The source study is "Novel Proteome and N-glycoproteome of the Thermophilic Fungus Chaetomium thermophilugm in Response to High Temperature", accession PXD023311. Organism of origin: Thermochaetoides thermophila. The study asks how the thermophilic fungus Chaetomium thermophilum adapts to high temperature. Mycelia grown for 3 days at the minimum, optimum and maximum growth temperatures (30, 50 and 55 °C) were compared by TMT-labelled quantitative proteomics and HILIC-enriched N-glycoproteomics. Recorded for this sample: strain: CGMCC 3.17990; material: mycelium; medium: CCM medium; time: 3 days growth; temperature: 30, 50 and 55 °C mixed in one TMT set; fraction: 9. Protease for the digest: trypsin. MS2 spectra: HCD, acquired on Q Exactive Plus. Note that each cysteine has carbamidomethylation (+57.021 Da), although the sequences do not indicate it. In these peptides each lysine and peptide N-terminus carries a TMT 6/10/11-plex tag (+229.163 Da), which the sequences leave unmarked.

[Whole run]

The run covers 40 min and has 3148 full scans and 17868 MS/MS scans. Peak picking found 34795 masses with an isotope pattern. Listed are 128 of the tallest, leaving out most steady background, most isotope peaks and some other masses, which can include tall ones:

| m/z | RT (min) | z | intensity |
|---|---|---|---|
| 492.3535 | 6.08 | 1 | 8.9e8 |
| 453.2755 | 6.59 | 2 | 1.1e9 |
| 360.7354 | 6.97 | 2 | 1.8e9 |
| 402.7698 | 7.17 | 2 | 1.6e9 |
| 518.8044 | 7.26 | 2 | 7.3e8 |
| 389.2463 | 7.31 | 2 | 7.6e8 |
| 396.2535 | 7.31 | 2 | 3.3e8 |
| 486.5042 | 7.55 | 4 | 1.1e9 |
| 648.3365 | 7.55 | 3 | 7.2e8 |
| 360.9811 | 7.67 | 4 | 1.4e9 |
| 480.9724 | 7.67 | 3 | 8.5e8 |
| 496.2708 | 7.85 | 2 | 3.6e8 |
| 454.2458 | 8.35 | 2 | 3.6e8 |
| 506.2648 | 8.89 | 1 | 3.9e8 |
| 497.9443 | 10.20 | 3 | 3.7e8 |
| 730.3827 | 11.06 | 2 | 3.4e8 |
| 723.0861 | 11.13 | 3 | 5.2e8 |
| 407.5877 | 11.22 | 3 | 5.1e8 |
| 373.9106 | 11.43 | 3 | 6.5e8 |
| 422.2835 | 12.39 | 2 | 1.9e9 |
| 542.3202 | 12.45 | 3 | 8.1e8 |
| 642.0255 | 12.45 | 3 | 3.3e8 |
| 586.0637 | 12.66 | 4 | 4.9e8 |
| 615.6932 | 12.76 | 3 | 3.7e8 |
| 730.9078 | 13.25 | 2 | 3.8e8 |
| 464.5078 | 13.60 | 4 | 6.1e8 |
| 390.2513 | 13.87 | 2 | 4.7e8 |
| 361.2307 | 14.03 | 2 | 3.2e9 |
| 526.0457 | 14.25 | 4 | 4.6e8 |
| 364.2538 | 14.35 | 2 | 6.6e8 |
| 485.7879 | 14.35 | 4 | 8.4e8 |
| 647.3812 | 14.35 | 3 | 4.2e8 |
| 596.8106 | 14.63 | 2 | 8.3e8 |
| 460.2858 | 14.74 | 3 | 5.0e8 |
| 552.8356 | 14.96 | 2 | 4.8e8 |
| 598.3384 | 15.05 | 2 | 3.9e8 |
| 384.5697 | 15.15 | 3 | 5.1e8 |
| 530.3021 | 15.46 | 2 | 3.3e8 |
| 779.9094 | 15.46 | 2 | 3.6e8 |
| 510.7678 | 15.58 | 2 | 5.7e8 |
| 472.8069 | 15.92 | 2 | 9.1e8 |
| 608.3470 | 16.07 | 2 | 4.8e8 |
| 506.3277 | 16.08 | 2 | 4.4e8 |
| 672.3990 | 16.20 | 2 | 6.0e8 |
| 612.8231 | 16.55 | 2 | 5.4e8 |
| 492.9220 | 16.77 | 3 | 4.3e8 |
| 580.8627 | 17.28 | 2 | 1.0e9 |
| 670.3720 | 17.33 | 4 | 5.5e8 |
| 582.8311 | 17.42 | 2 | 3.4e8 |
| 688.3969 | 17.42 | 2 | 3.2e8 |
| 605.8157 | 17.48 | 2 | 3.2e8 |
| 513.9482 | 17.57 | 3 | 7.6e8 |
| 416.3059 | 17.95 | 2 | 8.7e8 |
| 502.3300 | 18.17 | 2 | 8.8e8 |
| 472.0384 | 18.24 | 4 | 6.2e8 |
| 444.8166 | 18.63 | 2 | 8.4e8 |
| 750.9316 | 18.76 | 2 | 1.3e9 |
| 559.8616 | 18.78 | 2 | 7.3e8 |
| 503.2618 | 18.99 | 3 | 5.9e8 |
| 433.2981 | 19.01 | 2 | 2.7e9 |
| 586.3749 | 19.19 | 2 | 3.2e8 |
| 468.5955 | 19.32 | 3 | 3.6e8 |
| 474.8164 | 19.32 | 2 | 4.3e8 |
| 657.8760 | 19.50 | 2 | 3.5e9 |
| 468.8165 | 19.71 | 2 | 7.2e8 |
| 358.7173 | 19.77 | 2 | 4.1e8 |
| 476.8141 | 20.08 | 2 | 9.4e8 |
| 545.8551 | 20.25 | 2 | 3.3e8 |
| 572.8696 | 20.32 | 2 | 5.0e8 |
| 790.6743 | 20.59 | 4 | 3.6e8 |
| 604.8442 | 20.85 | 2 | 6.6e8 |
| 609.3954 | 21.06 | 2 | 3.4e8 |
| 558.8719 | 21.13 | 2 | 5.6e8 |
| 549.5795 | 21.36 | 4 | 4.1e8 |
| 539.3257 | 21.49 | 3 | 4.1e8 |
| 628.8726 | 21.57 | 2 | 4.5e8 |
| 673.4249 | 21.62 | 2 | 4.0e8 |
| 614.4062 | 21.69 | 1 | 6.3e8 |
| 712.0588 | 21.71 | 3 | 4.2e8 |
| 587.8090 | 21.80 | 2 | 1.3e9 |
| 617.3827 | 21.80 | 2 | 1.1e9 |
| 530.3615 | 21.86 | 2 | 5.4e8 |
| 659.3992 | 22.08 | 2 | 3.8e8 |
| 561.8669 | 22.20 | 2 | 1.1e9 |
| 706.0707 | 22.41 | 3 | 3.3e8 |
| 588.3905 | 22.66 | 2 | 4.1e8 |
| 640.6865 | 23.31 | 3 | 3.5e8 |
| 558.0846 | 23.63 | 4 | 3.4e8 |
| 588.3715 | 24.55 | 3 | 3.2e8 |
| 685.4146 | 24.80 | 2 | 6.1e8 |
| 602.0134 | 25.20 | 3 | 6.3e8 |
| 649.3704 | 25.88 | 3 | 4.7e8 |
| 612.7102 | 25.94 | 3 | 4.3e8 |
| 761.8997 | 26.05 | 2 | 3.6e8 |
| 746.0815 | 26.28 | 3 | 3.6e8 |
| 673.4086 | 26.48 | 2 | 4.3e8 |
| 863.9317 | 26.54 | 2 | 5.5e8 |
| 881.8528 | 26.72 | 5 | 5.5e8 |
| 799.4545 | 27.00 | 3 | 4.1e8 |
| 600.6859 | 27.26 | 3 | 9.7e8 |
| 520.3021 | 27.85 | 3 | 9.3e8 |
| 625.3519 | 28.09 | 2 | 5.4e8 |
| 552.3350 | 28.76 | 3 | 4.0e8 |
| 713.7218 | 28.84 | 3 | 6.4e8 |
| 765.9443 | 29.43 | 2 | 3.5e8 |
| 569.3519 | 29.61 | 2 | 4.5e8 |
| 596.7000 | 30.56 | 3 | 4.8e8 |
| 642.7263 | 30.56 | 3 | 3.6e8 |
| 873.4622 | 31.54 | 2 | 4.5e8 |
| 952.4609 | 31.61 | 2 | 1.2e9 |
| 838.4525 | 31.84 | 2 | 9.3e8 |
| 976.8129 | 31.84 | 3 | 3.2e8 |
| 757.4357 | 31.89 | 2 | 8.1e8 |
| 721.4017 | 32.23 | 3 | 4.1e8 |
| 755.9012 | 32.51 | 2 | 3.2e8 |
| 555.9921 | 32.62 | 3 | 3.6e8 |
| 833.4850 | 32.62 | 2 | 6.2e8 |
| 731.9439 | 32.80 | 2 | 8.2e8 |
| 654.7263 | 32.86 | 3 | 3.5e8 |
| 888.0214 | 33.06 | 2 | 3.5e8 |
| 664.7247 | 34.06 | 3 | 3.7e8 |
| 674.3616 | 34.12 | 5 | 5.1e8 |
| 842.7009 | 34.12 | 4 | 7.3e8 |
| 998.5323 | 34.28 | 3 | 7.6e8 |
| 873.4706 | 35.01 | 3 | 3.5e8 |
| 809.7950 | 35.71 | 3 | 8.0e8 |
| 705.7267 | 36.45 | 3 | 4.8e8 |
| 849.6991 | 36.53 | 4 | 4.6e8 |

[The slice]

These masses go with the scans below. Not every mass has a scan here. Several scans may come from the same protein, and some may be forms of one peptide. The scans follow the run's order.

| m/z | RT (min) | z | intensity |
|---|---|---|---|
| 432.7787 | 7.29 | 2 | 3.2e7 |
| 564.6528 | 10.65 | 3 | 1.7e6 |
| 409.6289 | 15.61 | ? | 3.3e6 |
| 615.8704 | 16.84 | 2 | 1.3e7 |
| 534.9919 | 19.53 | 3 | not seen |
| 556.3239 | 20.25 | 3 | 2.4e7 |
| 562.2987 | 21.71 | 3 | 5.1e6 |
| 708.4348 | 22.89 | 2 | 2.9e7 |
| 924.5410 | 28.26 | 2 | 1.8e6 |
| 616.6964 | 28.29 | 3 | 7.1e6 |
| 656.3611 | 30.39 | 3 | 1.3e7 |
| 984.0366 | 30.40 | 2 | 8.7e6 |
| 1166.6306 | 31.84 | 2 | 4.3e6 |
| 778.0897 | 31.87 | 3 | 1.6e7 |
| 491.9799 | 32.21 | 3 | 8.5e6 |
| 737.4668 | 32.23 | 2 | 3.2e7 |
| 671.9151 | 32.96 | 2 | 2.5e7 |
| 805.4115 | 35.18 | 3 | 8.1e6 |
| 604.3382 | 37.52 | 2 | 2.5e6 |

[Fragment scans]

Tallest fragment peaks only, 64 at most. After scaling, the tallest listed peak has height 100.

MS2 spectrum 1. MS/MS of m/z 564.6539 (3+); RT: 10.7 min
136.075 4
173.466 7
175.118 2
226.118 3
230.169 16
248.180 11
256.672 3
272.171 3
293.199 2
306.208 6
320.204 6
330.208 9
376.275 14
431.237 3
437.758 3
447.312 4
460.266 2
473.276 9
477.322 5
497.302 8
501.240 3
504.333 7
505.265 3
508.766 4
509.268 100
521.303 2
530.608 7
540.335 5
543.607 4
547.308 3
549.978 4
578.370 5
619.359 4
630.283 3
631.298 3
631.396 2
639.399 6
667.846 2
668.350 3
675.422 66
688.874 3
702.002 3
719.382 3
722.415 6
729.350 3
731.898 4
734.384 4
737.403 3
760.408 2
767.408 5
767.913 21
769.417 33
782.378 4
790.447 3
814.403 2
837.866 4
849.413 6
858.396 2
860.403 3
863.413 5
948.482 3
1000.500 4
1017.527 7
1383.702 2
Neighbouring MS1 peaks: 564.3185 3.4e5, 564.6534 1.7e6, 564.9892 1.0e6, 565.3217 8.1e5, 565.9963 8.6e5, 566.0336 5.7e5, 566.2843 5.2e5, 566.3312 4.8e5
Candidate sequences:
  AGRPQYDPTTK [99%]
Source protein: DUF788 domain-containing protein (CTHT_0022670, G0S4F9, Chaetomium thermophilum)
Identified fragments: {"509.268": "b7 2+", "675.422": "y4", "230.169": "tag ion", "376.275": "y1", "497.302": "b3-NH3", "1017.527": "b7", "722.415": "b5-NH3", "578.370": "y3", "477.322": "y2", "1000.500": "b7-NH3", "136.075": "imm(Y)", "790.447": "y5", "226.118": "internal-PQ"}

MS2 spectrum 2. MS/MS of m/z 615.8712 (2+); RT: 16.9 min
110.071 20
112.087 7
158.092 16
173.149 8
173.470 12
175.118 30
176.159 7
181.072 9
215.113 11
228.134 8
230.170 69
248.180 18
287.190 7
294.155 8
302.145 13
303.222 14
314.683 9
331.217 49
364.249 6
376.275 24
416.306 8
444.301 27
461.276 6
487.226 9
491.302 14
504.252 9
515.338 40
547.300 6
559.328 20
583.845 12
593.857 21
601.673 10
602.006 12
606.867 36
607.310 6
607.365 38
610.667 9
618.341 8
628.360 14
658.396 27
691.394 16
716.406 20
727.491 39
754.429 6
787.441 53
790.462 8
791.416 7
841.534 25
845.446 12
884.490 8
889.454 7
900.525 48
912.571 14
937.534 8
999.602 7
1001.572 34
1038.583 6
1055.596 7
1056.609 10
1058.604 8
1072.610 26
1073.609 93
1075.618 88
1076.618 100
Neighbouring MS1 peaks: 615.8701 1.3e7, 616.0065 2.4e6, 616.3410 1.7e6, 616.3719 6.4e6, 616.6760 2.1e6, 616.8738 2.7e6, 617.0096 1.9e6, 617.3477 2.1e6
Candidate sequences:
  TIAVINASGR [99%]
Source protein: NmrA-like domain-containing protein (CTHT_0062230, G0SE31, Chaetomium thermophilum)
Identified fragments: {"230.170": "tag ion", "787.441": "y8", "331.217": "b1", "900.525": "y9", "515.338": "b3", "727.491": "b5", "607.365": "p-H2O 2+ M+1", "606.867": "p-H2O 2+", "175.118": "y1", "444.301": "b2", "841.534": "b6", "716.406": "y7", "158.092": "y1-NH3", "303.222": "a1", "912.571": "b7", "302.145": "y3-NH3", "215.113": "y2-NH3", "504.252": "y5", "487.226": "y5-NH3", "416.306": "a2", "999.602": "b8", "112.087": "imm(R-NH3)"}

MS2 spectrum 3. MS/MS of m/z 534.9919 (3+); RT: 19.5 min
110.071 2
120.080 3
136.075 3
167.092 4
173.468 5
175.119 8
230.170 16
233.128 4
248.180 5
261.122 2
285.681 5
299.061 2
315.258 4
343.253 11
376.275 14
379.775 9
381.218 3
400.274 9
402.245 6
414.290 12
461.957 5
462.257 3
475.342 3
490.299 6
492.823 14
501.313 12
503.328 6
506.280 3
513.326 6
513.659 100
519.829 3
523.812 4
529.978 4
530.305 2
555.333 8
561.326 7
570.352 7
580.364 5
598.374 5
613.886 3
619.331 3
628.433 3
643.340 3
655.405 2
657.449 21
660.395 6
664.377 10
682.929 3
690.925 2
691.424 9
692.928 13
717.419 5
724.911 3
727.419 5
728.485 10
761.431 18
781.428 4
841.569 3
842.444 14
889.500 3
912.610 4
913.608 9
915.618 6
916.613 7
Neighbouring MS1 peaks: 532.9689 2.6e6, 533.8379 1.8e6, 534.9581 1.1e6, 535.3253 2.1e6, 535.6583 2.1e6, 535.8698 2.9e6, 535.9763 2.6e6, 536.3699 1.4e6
Candidate sequences:
  M(+15.99)LEPELLKR [60%]
Source protein: Multifunctional tryptophan biosynthesis protein (CTHT_0070860, G0SFH6, Chaetomium thermophilum), if the peptide is right
Identified fragments: {"513.659": "p-CH4SO 3+", "230.170": "tag ion", "492.823": "y6 2+", "379.775": "y4 2+", "555.333": "b3-CH4SO", "175.119": "y1", "781.428": "b5-CH4SO", "613.886": "y8 2+", "619.331": "b3", "628.433": "y3-NH3"}

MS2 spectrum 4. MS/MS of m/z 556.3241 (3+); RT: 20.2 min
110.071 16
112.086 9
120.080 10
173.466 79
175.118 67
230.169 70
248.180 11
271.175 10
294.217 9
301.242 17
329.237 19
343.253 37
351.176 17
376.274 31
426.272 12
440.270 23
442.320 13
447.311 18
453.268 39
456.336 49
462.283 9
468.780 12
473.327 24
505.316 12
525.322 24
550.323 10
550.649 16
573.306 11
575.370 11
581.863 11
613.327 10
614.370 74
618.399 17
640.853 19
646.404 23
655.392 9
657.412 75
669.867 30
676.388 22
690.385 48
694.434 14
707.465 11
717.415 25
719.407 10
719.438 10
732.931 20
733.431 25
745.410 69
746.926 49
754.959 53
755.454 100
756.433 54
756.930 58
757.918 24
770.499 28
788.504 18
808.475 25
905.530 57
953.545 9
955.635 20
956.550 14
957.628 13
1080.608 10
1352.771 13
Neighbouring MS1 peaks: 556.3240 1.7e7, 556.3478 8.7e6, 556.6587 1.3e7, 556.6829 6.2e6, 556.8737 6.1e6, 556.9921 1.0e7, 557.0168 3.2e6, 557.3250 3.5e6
Candidate sequences:
  VLDGMPNRPAVLR [99%]
Source protein: Multifunctional tryptophan biosynthesis protein (CTHT_0070860, G0SFH6, Chaetomium thermophilum)
Identified fragments: {"614.370": "b4", "230.169": "tag ion", "745.410": "b5", "175.118": "y1", "905.530": "y8-NH3", "746.926": "b12 2+", "690.385": "b11 2+", "453.268": "y8-NH3 2+", "669.867": "y12 2+", "808.475": "y7-NH3", "717.415": "a5", "329.237": "b1", "640.853": "b10 2+", "301.242": "a1", "550.649": "p-NH3 3+", "694.434": "y6-NH3", "442.320": "b2", "613.327": "y11 2+", "550.323": "p-H2O 3+", "271.175": "y2-NH3", "112.086": "imm(R-NH3)"}

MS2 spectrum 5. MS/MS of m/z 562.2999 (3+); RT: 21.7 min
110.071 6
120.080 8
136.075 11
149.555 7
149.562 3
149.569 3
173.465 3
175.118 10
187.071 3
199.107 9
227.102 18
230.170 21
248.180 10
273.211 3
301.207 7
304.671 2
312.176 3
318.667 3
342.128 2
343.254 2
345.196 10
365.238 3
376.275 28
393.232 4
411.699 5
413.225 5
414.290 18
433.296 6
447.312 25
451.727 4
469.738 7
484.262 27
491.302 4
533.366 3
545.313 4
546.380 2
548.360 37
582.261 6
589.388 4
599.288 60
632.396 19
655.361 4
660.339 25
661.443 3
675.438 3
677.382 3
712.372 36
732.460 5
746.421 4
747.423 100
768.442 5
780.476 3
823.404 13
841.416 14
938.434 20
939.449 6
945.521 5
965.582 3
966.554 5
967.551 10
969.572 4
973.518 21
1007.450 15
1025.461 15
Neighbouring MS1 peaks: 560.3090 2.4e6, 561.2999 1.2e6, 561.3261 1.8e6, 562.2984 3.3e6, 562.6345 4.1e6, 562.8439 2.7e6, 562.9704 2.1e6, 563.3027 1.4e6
Candidate sequences:
  ALFADPEIN(+0.98)ATHR [99%]
Source protein: Threonine synthase (CTHT_0002020, G0RZ80, Chaetomium thermophilum)
Identified fragments: {"747.423": "b5", "599.288": "y5", "712.372": "y6", "484.262": "y4", "230.170": "tag ion", "973.518": "b7", "632.396": "b4", "227.102": "internal-PE", "414.290": "b2", "841.416": "y7", "823.404": "y7-H2O", "175.118": "y1", "199.107": "internal-PE-CO", "120.080": "imm(F)", "469.738": "y8 2+", "301.207": "b1", "582.261": "y5-NH3", "110.071": "imm(H)", "413.225": "y3", "945.521": "a7", "187.071": "internal-AD", "533.366": "a3", "312.176": "y2", "273.211": "a1", "342.128": "internal-DPE"}

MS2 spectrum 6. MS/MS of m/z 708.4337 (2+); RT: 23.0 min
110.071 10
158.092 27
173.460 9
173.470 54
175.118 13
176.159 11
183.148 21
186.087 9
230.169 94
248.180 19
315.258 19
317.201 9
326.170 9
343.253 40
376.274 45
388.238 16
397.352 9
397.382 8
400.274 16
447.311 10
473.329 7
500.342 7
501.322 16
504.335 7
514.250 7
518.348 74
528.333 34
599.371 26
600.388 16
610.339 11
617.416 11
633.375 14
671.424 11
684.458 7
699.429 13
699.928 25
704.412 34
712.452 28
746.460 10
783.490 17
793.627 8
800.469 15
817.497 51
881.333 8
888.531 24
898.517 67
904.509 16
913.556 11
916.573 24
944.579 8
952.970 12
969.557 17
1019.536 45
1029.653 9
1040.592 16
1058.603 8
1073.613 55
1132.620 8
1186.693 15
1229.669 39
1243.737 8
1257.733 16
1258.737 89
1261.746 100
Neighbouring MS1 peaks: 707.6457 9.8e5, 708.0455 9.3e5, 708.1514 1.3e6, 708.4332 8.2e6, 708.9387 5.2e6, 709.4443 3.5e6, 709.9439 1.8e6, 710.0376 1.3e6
Candidate sequences:
  IGQALADAAK [99%]
Source protein: NmrA-like domain-containing protein (CTHT_0062230, G0SE31, Chaetomium thermophilum)
Identified fragments: {"230.169": "tag ion", "518.348": "y3", "898.517": "b7", "1073.613": "y9", "817.497": "y6", "376.274": "y1", "343.253": "b1", "528.333": "b3", "704.412": "y5", "712.452": "b5", "158.092": "internal-GQ-CO", "599.371": "b4", "888.531": "y7", "315.258": "a1", "783.490": "b6", "969.557": "b8", "400.274": "b2", "1040.592": "b9", "501.322": "y3-NH3", "800.469": "y6-NH3", "633.375": "y4", "699.429": "p-H2O 2+", "447.311": "y2", "186.087": "internal-GQ", "500.342": "a3", "684.458": "a5"}
Looks chimeric with: SAIVAELQK (2+, m/z 708.94): b2 388.238, y2 504.335, b4 600.388, y3 617.416, b5 671.424, y4 746.460, b7 913.556, y7 1029.653

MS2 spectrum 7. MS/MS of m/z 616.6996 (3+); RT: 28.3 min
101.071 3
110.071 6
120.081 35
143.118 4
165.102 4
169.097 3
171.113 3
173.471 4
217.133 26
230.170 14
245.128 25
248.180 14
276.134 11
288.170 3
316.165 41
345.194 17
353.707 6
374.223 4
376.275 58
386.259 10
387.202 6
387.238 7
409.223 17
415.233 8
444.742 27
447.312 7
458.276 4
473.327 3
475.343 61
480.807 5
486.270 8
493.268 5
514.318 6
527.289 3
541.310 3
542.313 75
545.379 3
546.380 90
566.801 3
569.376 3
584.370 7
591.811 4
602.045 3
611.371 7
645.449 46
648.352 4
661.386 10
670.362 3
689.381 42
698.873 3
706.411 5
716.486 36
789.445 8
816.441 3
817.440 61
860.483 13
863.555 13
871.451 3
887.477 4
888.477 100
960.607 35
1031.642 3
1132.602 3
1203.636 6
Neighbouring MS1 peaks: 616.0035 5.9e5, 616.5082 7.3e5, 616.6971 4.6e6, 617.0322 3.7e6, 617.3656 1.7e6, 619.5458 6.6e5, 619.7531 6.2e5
Candidate sequences:
  SGPAFQAPFAVAVK [90%]
Source protein: NADH:flavin oxidoreductase/NADH oxidase N-terminal domain-containing protein (CTHT_0047330, G0S9V6, Chaetomium thermophilum)
Identified fragments: {"888.477": "b7", "546.380": "y3", "542.313": "b4", "475.343": "y2", "817.440": "b6", "376.275": "y1", "645.449": "y4", "689.381": "b5", "316.165": "internal-PAF", "716.486": "y5", "120.081": "imm(F)", "960.607": "y7", "217.133": "internal-PF-CO", "245.128": "internal-PF", "230.170": "tag ion", "863.555": "y6", "860.483": "a7", "276.134": "internal-FQ", "661.386": "a5", "415.233": "internal-PFAV", "789.445": "a6", "486.270": "internal-PFAVA", "514.318": "a4", "387.202": "internal-APFA", "1203.636": "b10", "480.807": "y7 2+", "374.223": "b2", "143.118": "internal-AV-CO", "101.071": "imm(Q)", "1132.602": "b9", "169.097": "internal-PA", "1031.642": "y8", "171.113": "internal-AV", "871.451": "b7-NH3"}

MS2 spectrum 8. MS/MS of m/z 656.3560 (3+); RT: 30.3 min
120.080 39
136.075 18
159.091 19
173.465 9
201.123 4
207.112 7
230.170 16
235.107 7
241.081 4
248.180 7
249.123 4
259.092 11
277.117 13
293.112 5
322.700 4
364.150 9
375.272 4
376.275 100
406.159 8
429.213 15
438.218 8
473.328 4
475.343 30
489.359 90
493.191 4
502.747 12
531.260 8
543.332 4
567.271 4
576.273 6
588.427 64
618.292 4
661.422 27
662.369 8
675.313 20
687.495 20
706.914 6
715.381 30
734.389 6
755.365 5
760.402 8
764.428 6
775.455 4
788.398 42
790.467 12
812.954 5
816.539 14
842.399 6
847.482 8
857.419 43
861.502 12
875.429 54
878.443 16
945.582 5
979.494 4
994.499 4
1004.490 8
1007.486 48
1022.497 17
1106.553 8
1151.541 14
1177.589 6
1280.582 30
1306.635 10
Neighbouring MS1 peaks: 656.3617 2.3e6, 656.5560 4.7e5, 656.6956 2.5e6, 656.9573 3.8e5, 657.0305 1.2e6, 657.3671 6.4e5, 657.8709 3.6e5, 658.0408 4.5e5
Candidate sequences:
  GEDSGLSFEEVVLK [90%]
Source protein: Threonine synthase (CTHT_0002020, G0RZ80, Chaetomium thermophilum)
Identified fragments: {"376.275": "y1", "489.359": "y2", "588.427": "y3", "875.429": "b7", "857.419": "b7-H2O", "788.398": "b6", "120.080": "imm(F)", "1280.582": "b10", "687.495": "y4", "675.313": "b5", "1022.497": "b8", "230.170": "tag ion", "1151.541": "b9", "816.539": "y5", "277.117": "internal-FE", "259.092": "internal-EE", "364.150": "internal-SFE", "760.402": "a6", "406.159": "internal-FEE", "1004.490": "b8-H2O", "531.260": "b3", "235.107": "internal-SF", "207.112": "internal-SF-CO", "945.582": "y6", "618.292": "b4", "201.123": "internal-LS", "241.081": "internal-EE-H2O", "493.191": "internal-SFEE", "994.499": "a8", "249.123": "internal-FE-CO"}

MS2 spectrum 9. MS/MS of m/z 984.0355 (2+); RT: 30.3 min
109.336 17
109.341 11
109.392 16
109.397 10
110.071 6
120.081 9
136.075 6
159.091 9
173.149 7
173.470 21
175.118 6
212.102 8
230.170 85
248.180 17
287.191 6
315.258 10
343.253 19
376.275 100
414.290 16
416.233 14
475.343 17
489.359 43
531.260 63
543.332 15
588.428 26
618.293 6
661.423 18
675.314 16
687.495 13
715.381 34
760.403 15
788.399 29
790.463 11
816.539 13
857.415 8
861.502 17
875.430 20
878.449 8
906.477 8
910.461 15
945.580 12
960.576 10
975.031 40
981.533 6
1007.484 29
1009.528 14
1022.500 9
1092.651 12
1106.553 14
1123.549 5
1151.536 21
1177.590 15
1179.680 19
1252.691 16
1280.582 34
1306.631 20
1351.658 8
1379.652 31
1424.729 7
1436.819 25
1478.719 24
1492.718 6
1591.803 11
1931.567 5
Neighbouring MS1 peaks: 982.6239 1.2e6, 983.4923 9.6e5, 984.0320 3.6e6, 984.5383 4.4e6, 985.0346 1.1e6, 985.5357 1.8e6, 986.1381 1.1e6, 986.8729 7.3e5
Same neutral mass as scan 8, at another charge and at about the same time. Recurring here: scan 8's b9, b10, y1, y2, y3, y4, y5 and y6.
Candidate sequences:
  GEDSGLSFEEVVLK [99%]
Source protein: Threonine synthase (CTHT_0002020, G0RZ80, Chaetomium thermophilum)
Identified fragments: {"376.275": "y1", "230.170": "tag ion", "531.260": "b3", "489.359": "y2", "975.031": "p-H2O 2+", "1280.582": "b10", "1379.652": "b11", "788.399": "b6", "588.428": "y3", "1436.819": "y11", "1478.719": "b12", "1151.536": "b9", "875.430": "b7", "1179.680": "y8", "675.314": "b5", "760.403": "a6", "416.233": "b2", "687.495": "y4", "816.539": "y5", "945.580": "y6", "1092.651": "y7", "1591.803": "b13", "120.081": "imm(F)", "1022.500": "b8", "1351.658": "a11", "857.415": "b7-H2O", "618.293": "b4", "287.191": "b1", "1123.549": "a9"}

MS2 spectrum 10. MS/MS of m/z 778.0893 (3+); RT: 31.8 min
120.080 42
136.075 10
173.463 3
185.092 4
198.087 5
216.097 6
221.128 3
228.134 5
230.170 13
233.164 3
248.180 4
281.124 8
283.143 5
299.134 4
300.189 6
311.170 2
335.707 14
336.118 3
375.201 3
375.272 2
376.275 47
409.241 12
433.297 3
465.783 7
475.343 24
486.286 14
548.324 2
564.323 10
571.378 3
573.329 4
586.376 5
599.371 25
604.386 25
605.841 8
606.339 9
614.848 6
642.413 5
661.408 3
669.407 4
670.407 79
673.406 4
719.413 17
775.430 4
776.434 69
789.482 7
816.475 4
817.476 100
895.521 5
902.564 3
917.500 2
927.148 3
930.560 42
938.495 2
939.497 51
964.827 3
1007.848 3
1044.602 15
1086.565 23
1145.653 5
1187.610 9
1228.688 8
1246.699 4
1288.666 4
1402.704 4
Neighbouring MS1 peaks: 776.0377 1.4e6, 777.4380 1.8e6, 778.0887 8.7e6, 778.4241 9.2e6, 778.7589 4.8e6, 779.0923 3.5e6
Candidate sequences:
  GAQLAFINTTFYGDEVK [99%]
Source protein: NmrA-like domain-containing protein (CTHT_0062230, G0SE31, Chaetomium thermophilum)
Identified fragments: {"817.476": "b6", "670.407": "b5", "776.434": "y5", "939.497": "y6", "376.275": "y1", "930.560": "b7", "120.080": "imm(F)", "604.386": "y3", "599.371": "b4", "475.343": "y2", "1086.565": "y7", "719.413": "y4", "1044.602": "b8", "486.286": "b3", "230.170": "tag ion", "136.075": "imm(Y)", "1187.610": "y8", "1228.688": "b10-H2O", "789.482": "a6", "216.097": "internal-NT", "198.087": "internal-NT-H2O", "586.376": "y3-H2O", "642.413": "a5", "1145.653": "b9", "228.134": "internal-IN", "1288.666": "y9", "1246.699": "b10", "1402.704": "y10", "902.564": "a7", "375.201": "internal-FIN", "571.378": "a4", "336.118": "internal-YGD"}

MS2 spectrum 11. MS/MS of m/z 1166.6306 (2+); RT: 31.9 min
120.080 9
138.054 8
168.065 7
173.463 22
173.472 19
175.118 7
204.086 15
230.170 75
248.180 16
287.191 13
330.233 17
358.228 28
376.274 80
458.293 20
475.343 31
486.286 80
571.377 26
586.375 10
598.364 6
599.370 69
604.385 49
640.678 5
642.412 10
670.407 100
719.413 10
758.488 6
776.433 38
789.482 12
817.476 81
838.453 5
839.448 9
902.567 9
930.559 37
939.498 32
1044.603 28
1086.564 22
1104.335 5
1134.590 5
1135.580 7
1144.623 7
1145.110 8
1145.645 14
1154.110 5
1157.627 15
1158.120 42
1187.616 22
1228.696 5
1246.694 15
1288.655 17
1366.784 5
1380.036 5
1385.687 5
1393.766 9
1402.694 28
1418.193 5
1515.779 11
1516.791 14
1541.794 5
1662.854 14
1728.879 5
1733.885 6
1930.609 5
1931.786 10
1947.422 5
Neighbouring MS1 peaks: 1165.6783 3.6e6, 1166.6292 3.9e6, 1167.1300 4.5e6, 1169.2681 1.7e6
Same neutral mass as scan 10, in a different charge state and at about the same time. The peaks in common include that scan's y3, y4, y5, y6, y7, y8, y9 and y10.
Candidate sequences:
  GAQLAFINTTFYGDEVK [99%]
Source protein: NmrA-like domain-containing protein (CTHT_0062230, G0SE31, Chaetomium thermophilum)
Identified fragments: {"670.407": "b5", "817.476": "b6", "376.274": "y1", "486.286": "b3", "230.170": "tag ion", "599.370": "b4", "604.385": "y3", "1158.120": "p-NH3 2+", "776.433": "y5", "930.559": "b7", "939.498": "y6", "475.343": "y2", "1044.603": "b8", "1402.694": "y10", "358.228": "b2", "571.377": "a4", "1086.564": "y7", "1187.616": "y8", "458.293": "a3", "1288.655": "y9", "330.233": "a2", "1246.694": "b10", "1157.627": "p-H2O 2+", "1662.854": "y12", "1145.645": "b9", "1516.791": "y11 M+1", "287.191": "b1", "789.482": "a6", "1515.779": "y11", "642.412": "a5", "719.413": "y4", "586.375": "y3-H2O", "120.080": "imm(F)", "902.567": "a7", "1393.766": "b11", "1733.885": "y13", "1728.879": "b14", "1385.687": "y10-NH3", "1228.696": "b10-H2O"}

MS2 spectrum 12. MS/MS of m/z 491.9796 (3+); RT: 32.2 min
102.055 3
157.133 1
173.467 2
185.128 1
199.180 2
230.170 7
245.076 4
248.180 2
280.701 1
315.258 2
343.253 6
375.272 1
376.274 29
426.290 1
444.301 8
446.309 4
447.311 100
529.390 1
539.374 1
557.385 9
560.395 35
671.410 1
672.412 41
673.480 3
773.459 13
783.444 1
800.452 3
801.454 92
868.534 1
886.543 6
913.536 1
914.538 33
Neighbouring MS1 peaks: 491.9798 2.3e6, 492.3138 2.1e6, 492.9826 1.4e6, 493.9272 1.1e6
Candidate sequences:
  ITLDELIAK [99%]
Source protein: Multifunctional tryptophan biosynthesis protein (CTHT_0070860, G0SFH6, Chaetomium thermophilum)
Identified fragments: {"447.311": "y2", "801.454": "b5", "672.412": "b4", "560.395": "y3", "914.538": "b6", "376.274": "y1", "773.459": "a5", "557.385": "b3", "444.301": "b2", "230.170": "tag ion", "886.543": "a6", "343.253": "b1", "245.076": "internal-DE", "102.055": "imm(E)", "673.480": "y4", "315.258": "a1", "157.133": "internal-IA-CO", "539.374": "b3-H2O", "280.701": "y3 2+", "185.128": "internal-IA", "783.444": "b5-H2O", "529.390": "a3", "426.290": "b2-H2O"}

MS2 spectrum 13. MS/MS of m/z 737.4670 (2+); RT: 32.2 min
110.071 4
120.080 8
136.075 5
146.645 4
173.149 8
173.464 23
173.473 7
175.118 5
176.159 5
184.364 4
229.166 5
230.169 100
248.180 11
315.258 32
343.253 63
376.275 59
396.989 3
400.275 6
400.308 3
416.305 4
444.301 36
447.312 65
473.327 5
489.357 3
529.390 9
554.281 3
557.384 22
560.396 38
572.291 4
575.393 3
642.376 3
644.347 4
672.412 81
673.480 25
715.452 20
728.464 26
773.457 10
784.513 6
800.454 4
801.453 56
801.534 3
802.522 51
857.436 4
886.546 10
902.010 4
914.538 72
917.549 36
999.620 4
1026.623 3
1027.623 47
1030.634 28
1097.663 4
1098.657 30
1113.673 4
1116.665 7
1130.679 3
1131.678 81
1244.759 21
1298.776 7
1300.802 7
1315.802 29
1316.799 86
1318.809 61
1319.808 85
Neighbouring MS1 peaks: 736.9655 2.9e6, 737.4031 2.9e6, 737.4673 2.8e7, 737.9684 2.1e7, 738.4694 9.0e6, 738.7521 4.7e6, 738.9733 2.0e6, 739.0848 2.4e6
Same neutral mass as scan 12, in a different charge state and at about the same time. The peaks in common include scan 12's b3, b4, b5, b6, y1, y2, y3 and y4.
Candidate sequences:
  ITLDELIAK [99%]
Source protein: Multifunctional tryptophan biosynthesis protein (CTHT_0070860, G0SFH6, Chaetomium thermophilum)
Identified fragments: {"230.169": "tag ion", "1131.678": "y8", "672.412": "b4", "914.538": "b6", "447.312": "y2", "343.253": "b1", "376.275": "y1", "801.453": "b5", "802.522": "y5", "1027.623": "b7", "560.396": "y3", "917.549": "y6", "444.301": "b2", "315.258": "a1", "1098.657": "b8", "1030.634": "y7", "728.464": "p-H2O 2+", "673.480": "y4", "557.384": "b3", "773.457": "a5", "886.546": "a6", "529.390": "a3", "784.513": "y5-H2O", "999.620": "a7", "416.305": "a2", "1113.673": "y8-H2O"}

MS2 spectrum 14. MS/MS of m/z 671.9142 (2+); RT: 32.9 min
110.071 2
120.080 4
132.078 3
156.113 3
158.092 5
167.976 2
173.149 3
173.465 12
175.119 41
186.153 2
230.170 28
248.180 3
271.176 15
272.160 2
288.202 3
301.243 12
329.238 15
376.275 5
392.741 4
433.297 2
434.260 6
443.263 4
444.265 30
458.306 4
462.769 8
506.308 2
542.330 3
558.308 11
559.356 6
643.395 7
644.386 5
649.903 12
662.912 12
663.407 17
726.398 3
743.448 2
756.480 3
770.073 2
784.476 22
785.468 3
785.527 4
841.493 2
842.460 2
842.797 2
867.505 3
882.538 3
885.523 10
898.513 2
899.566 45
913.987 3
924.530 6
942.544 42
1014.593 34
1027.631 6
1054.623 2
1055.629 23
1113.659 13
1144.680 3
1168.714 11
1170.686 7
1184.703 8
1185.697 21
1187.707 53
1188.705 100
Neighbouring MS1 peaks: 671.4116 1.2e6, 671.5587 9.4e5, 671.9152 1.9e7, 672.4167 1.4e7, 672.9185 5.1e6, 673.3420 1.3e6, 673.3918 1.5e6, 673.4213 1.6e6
Candidate sequences:
  VDNLLTGILR [99%]
Source protein: Mannan endo-1,6-alpha-mannosidase (CTHT_0020800, G0S3F2, Chaetomium thermophilum)
Identified fragments: {"899.566": "y8", "942.544": "b7", "175.119": "y1", "1014.593": "y9", "444.265": "b2", "230.170": "tag ion", "1055.629": "b8", "784.476": "b5", "663.407": "p-NH3 2+", "271.176": "y2-NH3", "329.238": "b1", "662.912": "p-H2O 2+", "301.243": "a1", "1168.714": "b9", "558.308": "b3", "885.523": "b6", "1027.631": "a8", "559.356": "y5", "924.530": "b7-H2O", "158.092": "y1-NH3", "785.527": "y7", "458.306": "y4", "882.538": "y8-NH3", "756.480": "a5", "288.202": "y2", "542.330": "y5-NH3", "867.505": "b6-H2O", "272.160": "internal-LTG"}

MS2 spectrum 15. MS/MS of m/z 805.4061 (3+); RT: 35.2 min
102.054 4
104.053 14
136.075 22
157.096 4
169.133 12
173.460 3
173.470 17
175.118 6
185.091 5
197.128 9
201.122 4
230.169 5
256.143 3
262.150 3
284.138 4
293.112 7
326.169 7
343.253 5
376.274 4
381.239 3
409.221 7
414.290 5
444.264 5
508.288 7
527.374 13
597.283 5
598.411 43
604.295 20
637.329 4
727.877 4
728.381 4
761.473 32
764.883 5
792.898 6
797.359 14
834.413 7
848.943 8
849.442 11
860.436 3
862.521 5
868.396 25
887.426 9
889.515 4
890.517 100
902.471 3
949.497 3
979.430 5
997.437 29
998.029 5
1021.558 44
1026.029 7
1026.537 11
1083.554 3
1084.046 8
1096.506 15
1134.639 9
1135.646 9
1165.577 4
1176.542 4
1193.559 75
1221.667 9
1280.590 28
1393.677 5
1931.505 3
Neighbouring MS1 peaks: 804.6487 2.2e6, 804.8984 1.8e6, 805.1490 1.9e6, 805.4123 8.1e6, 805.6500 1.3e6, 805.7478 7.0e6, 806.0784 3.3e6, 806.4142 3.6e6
Candidate sequences:
  IALAYEMLSPVEACEVFSR [90%]
Source protein: NmrA-like domain-containing protein (CTHT_0062230, G0SE31, Chaetomium thermophilum)
Identified fragments: {"890.517": "b6", "1193.559": "y10", "1021.558": "b7", "598.411": "b4", "761.473": "b5", "997.437": "y8", "1280.590": "y11", "868.396": "y7", "136.075": "imm(Y)", "1096.506": "y9", "797.359": "y6", "104.053": "imm(M)", "527.374": "b3", "169.133": "internal-PV-CO", "1135.646": "b8 M+1", "1221.667": "b9", "1134.639": "b8", "197.128": "internal-PV", "508.288": "y4", "409.221": "y3", "293.112": "internal-YE", "326.169": "internal-PVE", "175.118": "y1", "597.283": "y10 2+", "343.253": "b1", "230.169": "tag ion", "1393.677": "y12", "414.290": "b2", "862.521": "a6", "185.091": "internal-SP", "979.430": "y8-H2O", "201.122": "internal-LS", "1176.542": "y10-NH3", "637.329": "y5", "102.054": "imm(E)", "157.096": "internal-SP-CO", "262.150": "y2"}

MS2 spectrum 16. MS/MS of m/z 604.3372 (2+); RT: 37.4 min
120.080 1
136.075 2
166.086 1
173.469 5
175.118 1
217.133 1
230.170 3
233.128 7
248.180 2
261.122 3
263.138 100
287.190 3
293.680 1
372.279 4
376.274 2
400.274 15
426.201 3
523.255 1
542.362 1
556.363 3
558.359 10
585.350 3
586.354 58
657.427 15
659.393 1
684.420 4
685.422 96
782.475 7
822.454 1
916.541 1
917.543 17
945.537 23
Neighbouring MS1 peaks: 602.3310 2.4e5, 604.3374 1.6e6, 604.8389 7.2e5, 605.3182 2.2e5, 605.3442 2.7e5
Candidate sequences: no reliable match

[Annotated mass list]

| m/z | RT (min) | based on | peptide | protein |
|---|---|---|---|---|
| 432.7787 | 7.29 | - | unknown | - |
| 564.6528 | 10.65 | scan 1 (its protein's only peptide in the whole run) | AGRPQYDPTTK | DUF788 domain-containing protein (G0S4F9) (rests on one peptide) |
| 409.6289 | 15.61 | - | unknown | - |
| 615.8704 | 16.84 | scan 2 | TIAVINASGR | NmrA-like domain-containing protein (G0SE31) |
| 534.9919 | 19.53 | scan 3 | M(+15.99)LEPELLKR (uncertain) | Multifunctional tryptophan biosynthesis protein (G0SFH6), if the peptide is right |
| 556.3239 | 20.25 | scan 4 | VLDGMPNRPAVLR | Multifunctional tryptophan biosynthesis protein (G0SFH6) |
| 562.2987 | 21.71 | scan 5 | ALFADPEIN(+0.98)ATHR | Threonine synthase (G0RZ80) |
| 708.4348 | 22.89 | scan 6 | IGQALADAAK | NmrA-like domain-containing protein (G0SE31) |
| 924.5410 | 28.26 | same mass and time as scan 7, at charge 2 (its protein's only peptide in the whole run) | SGPAFQAPFAVAVK | NADH:flavin oxidoreductase/NADH oxidase N-terminal domain-containing protein (G0S9V6) (rests on one peptide) |
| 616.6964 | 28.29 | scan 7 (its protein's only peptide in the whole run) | SGPAFQAPFAVAVK | NADH:flavin oxidoreductase/NADH oxidase N-terminal domain-containing protein (G0S9V6) (rests on one peptide) |
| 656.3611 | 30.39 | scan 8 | GEDSGLSFEEVVLK | Threonine synthase (G0RZ80) |
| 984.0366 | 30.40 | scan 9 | GEDSGLSFEEVVLK | Threonine synthase (G0RZ80) |
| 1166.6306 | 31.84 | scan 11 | GAQLAFINTTFYGDEVK | NmrA-like domain-containing protein (G0SE31) |
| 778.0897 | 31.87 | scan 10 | GAQLAFINTTFYGDEVK | NmrA-like domain-containing protein (G0SE31) |
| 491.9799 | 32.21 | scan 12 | ITLDELIAK | Multifunctional tryptophan biosynthesis protein (G0SFH6) |
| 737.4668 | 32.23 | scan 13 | ITLDELIAK | Multifunctional tryptophan biosynthesis protein (G0SFH6) |
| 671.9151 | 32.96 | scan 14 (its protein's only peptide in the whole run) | VDNLLTGILR | Mannan endo-1,6-alpha-mannosidase (G0S3F2) (rests on one peptide) |
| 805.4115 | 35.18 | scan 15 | IALAYEMLSPVEACEVFSR | NmrA-like domain-containing protein (G0SE31) |
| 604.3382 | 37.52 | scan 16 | unknown | - |

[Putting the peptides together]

- Scans 2, 6, 10, 11 and 15: 4 peptides of NmrA-like domain-containing protein (CTHT_0062230, G0SE31, Chaetomium thermophilum). These scans cover residues 16-25, 117-143 and 259-277 of its 440 residues.
- Scans 4, 12 and 13: 2 peptides of Multifunctional tryptophan biosynthesis protein (CTHT_0070860, G0SFH6, Chaetomium thermophilum). These scans cover residues 56-64 and 357-369 of its 775 residues. Scan 3 may belong here too.
- Scans 5, 8 and 9: 2 peptides of Threonine synthase (CTHT_0002020, G0RZ80, Chaetomium thermophilum). These scans cover residues 28-41 and 230-242 of its 541 residues.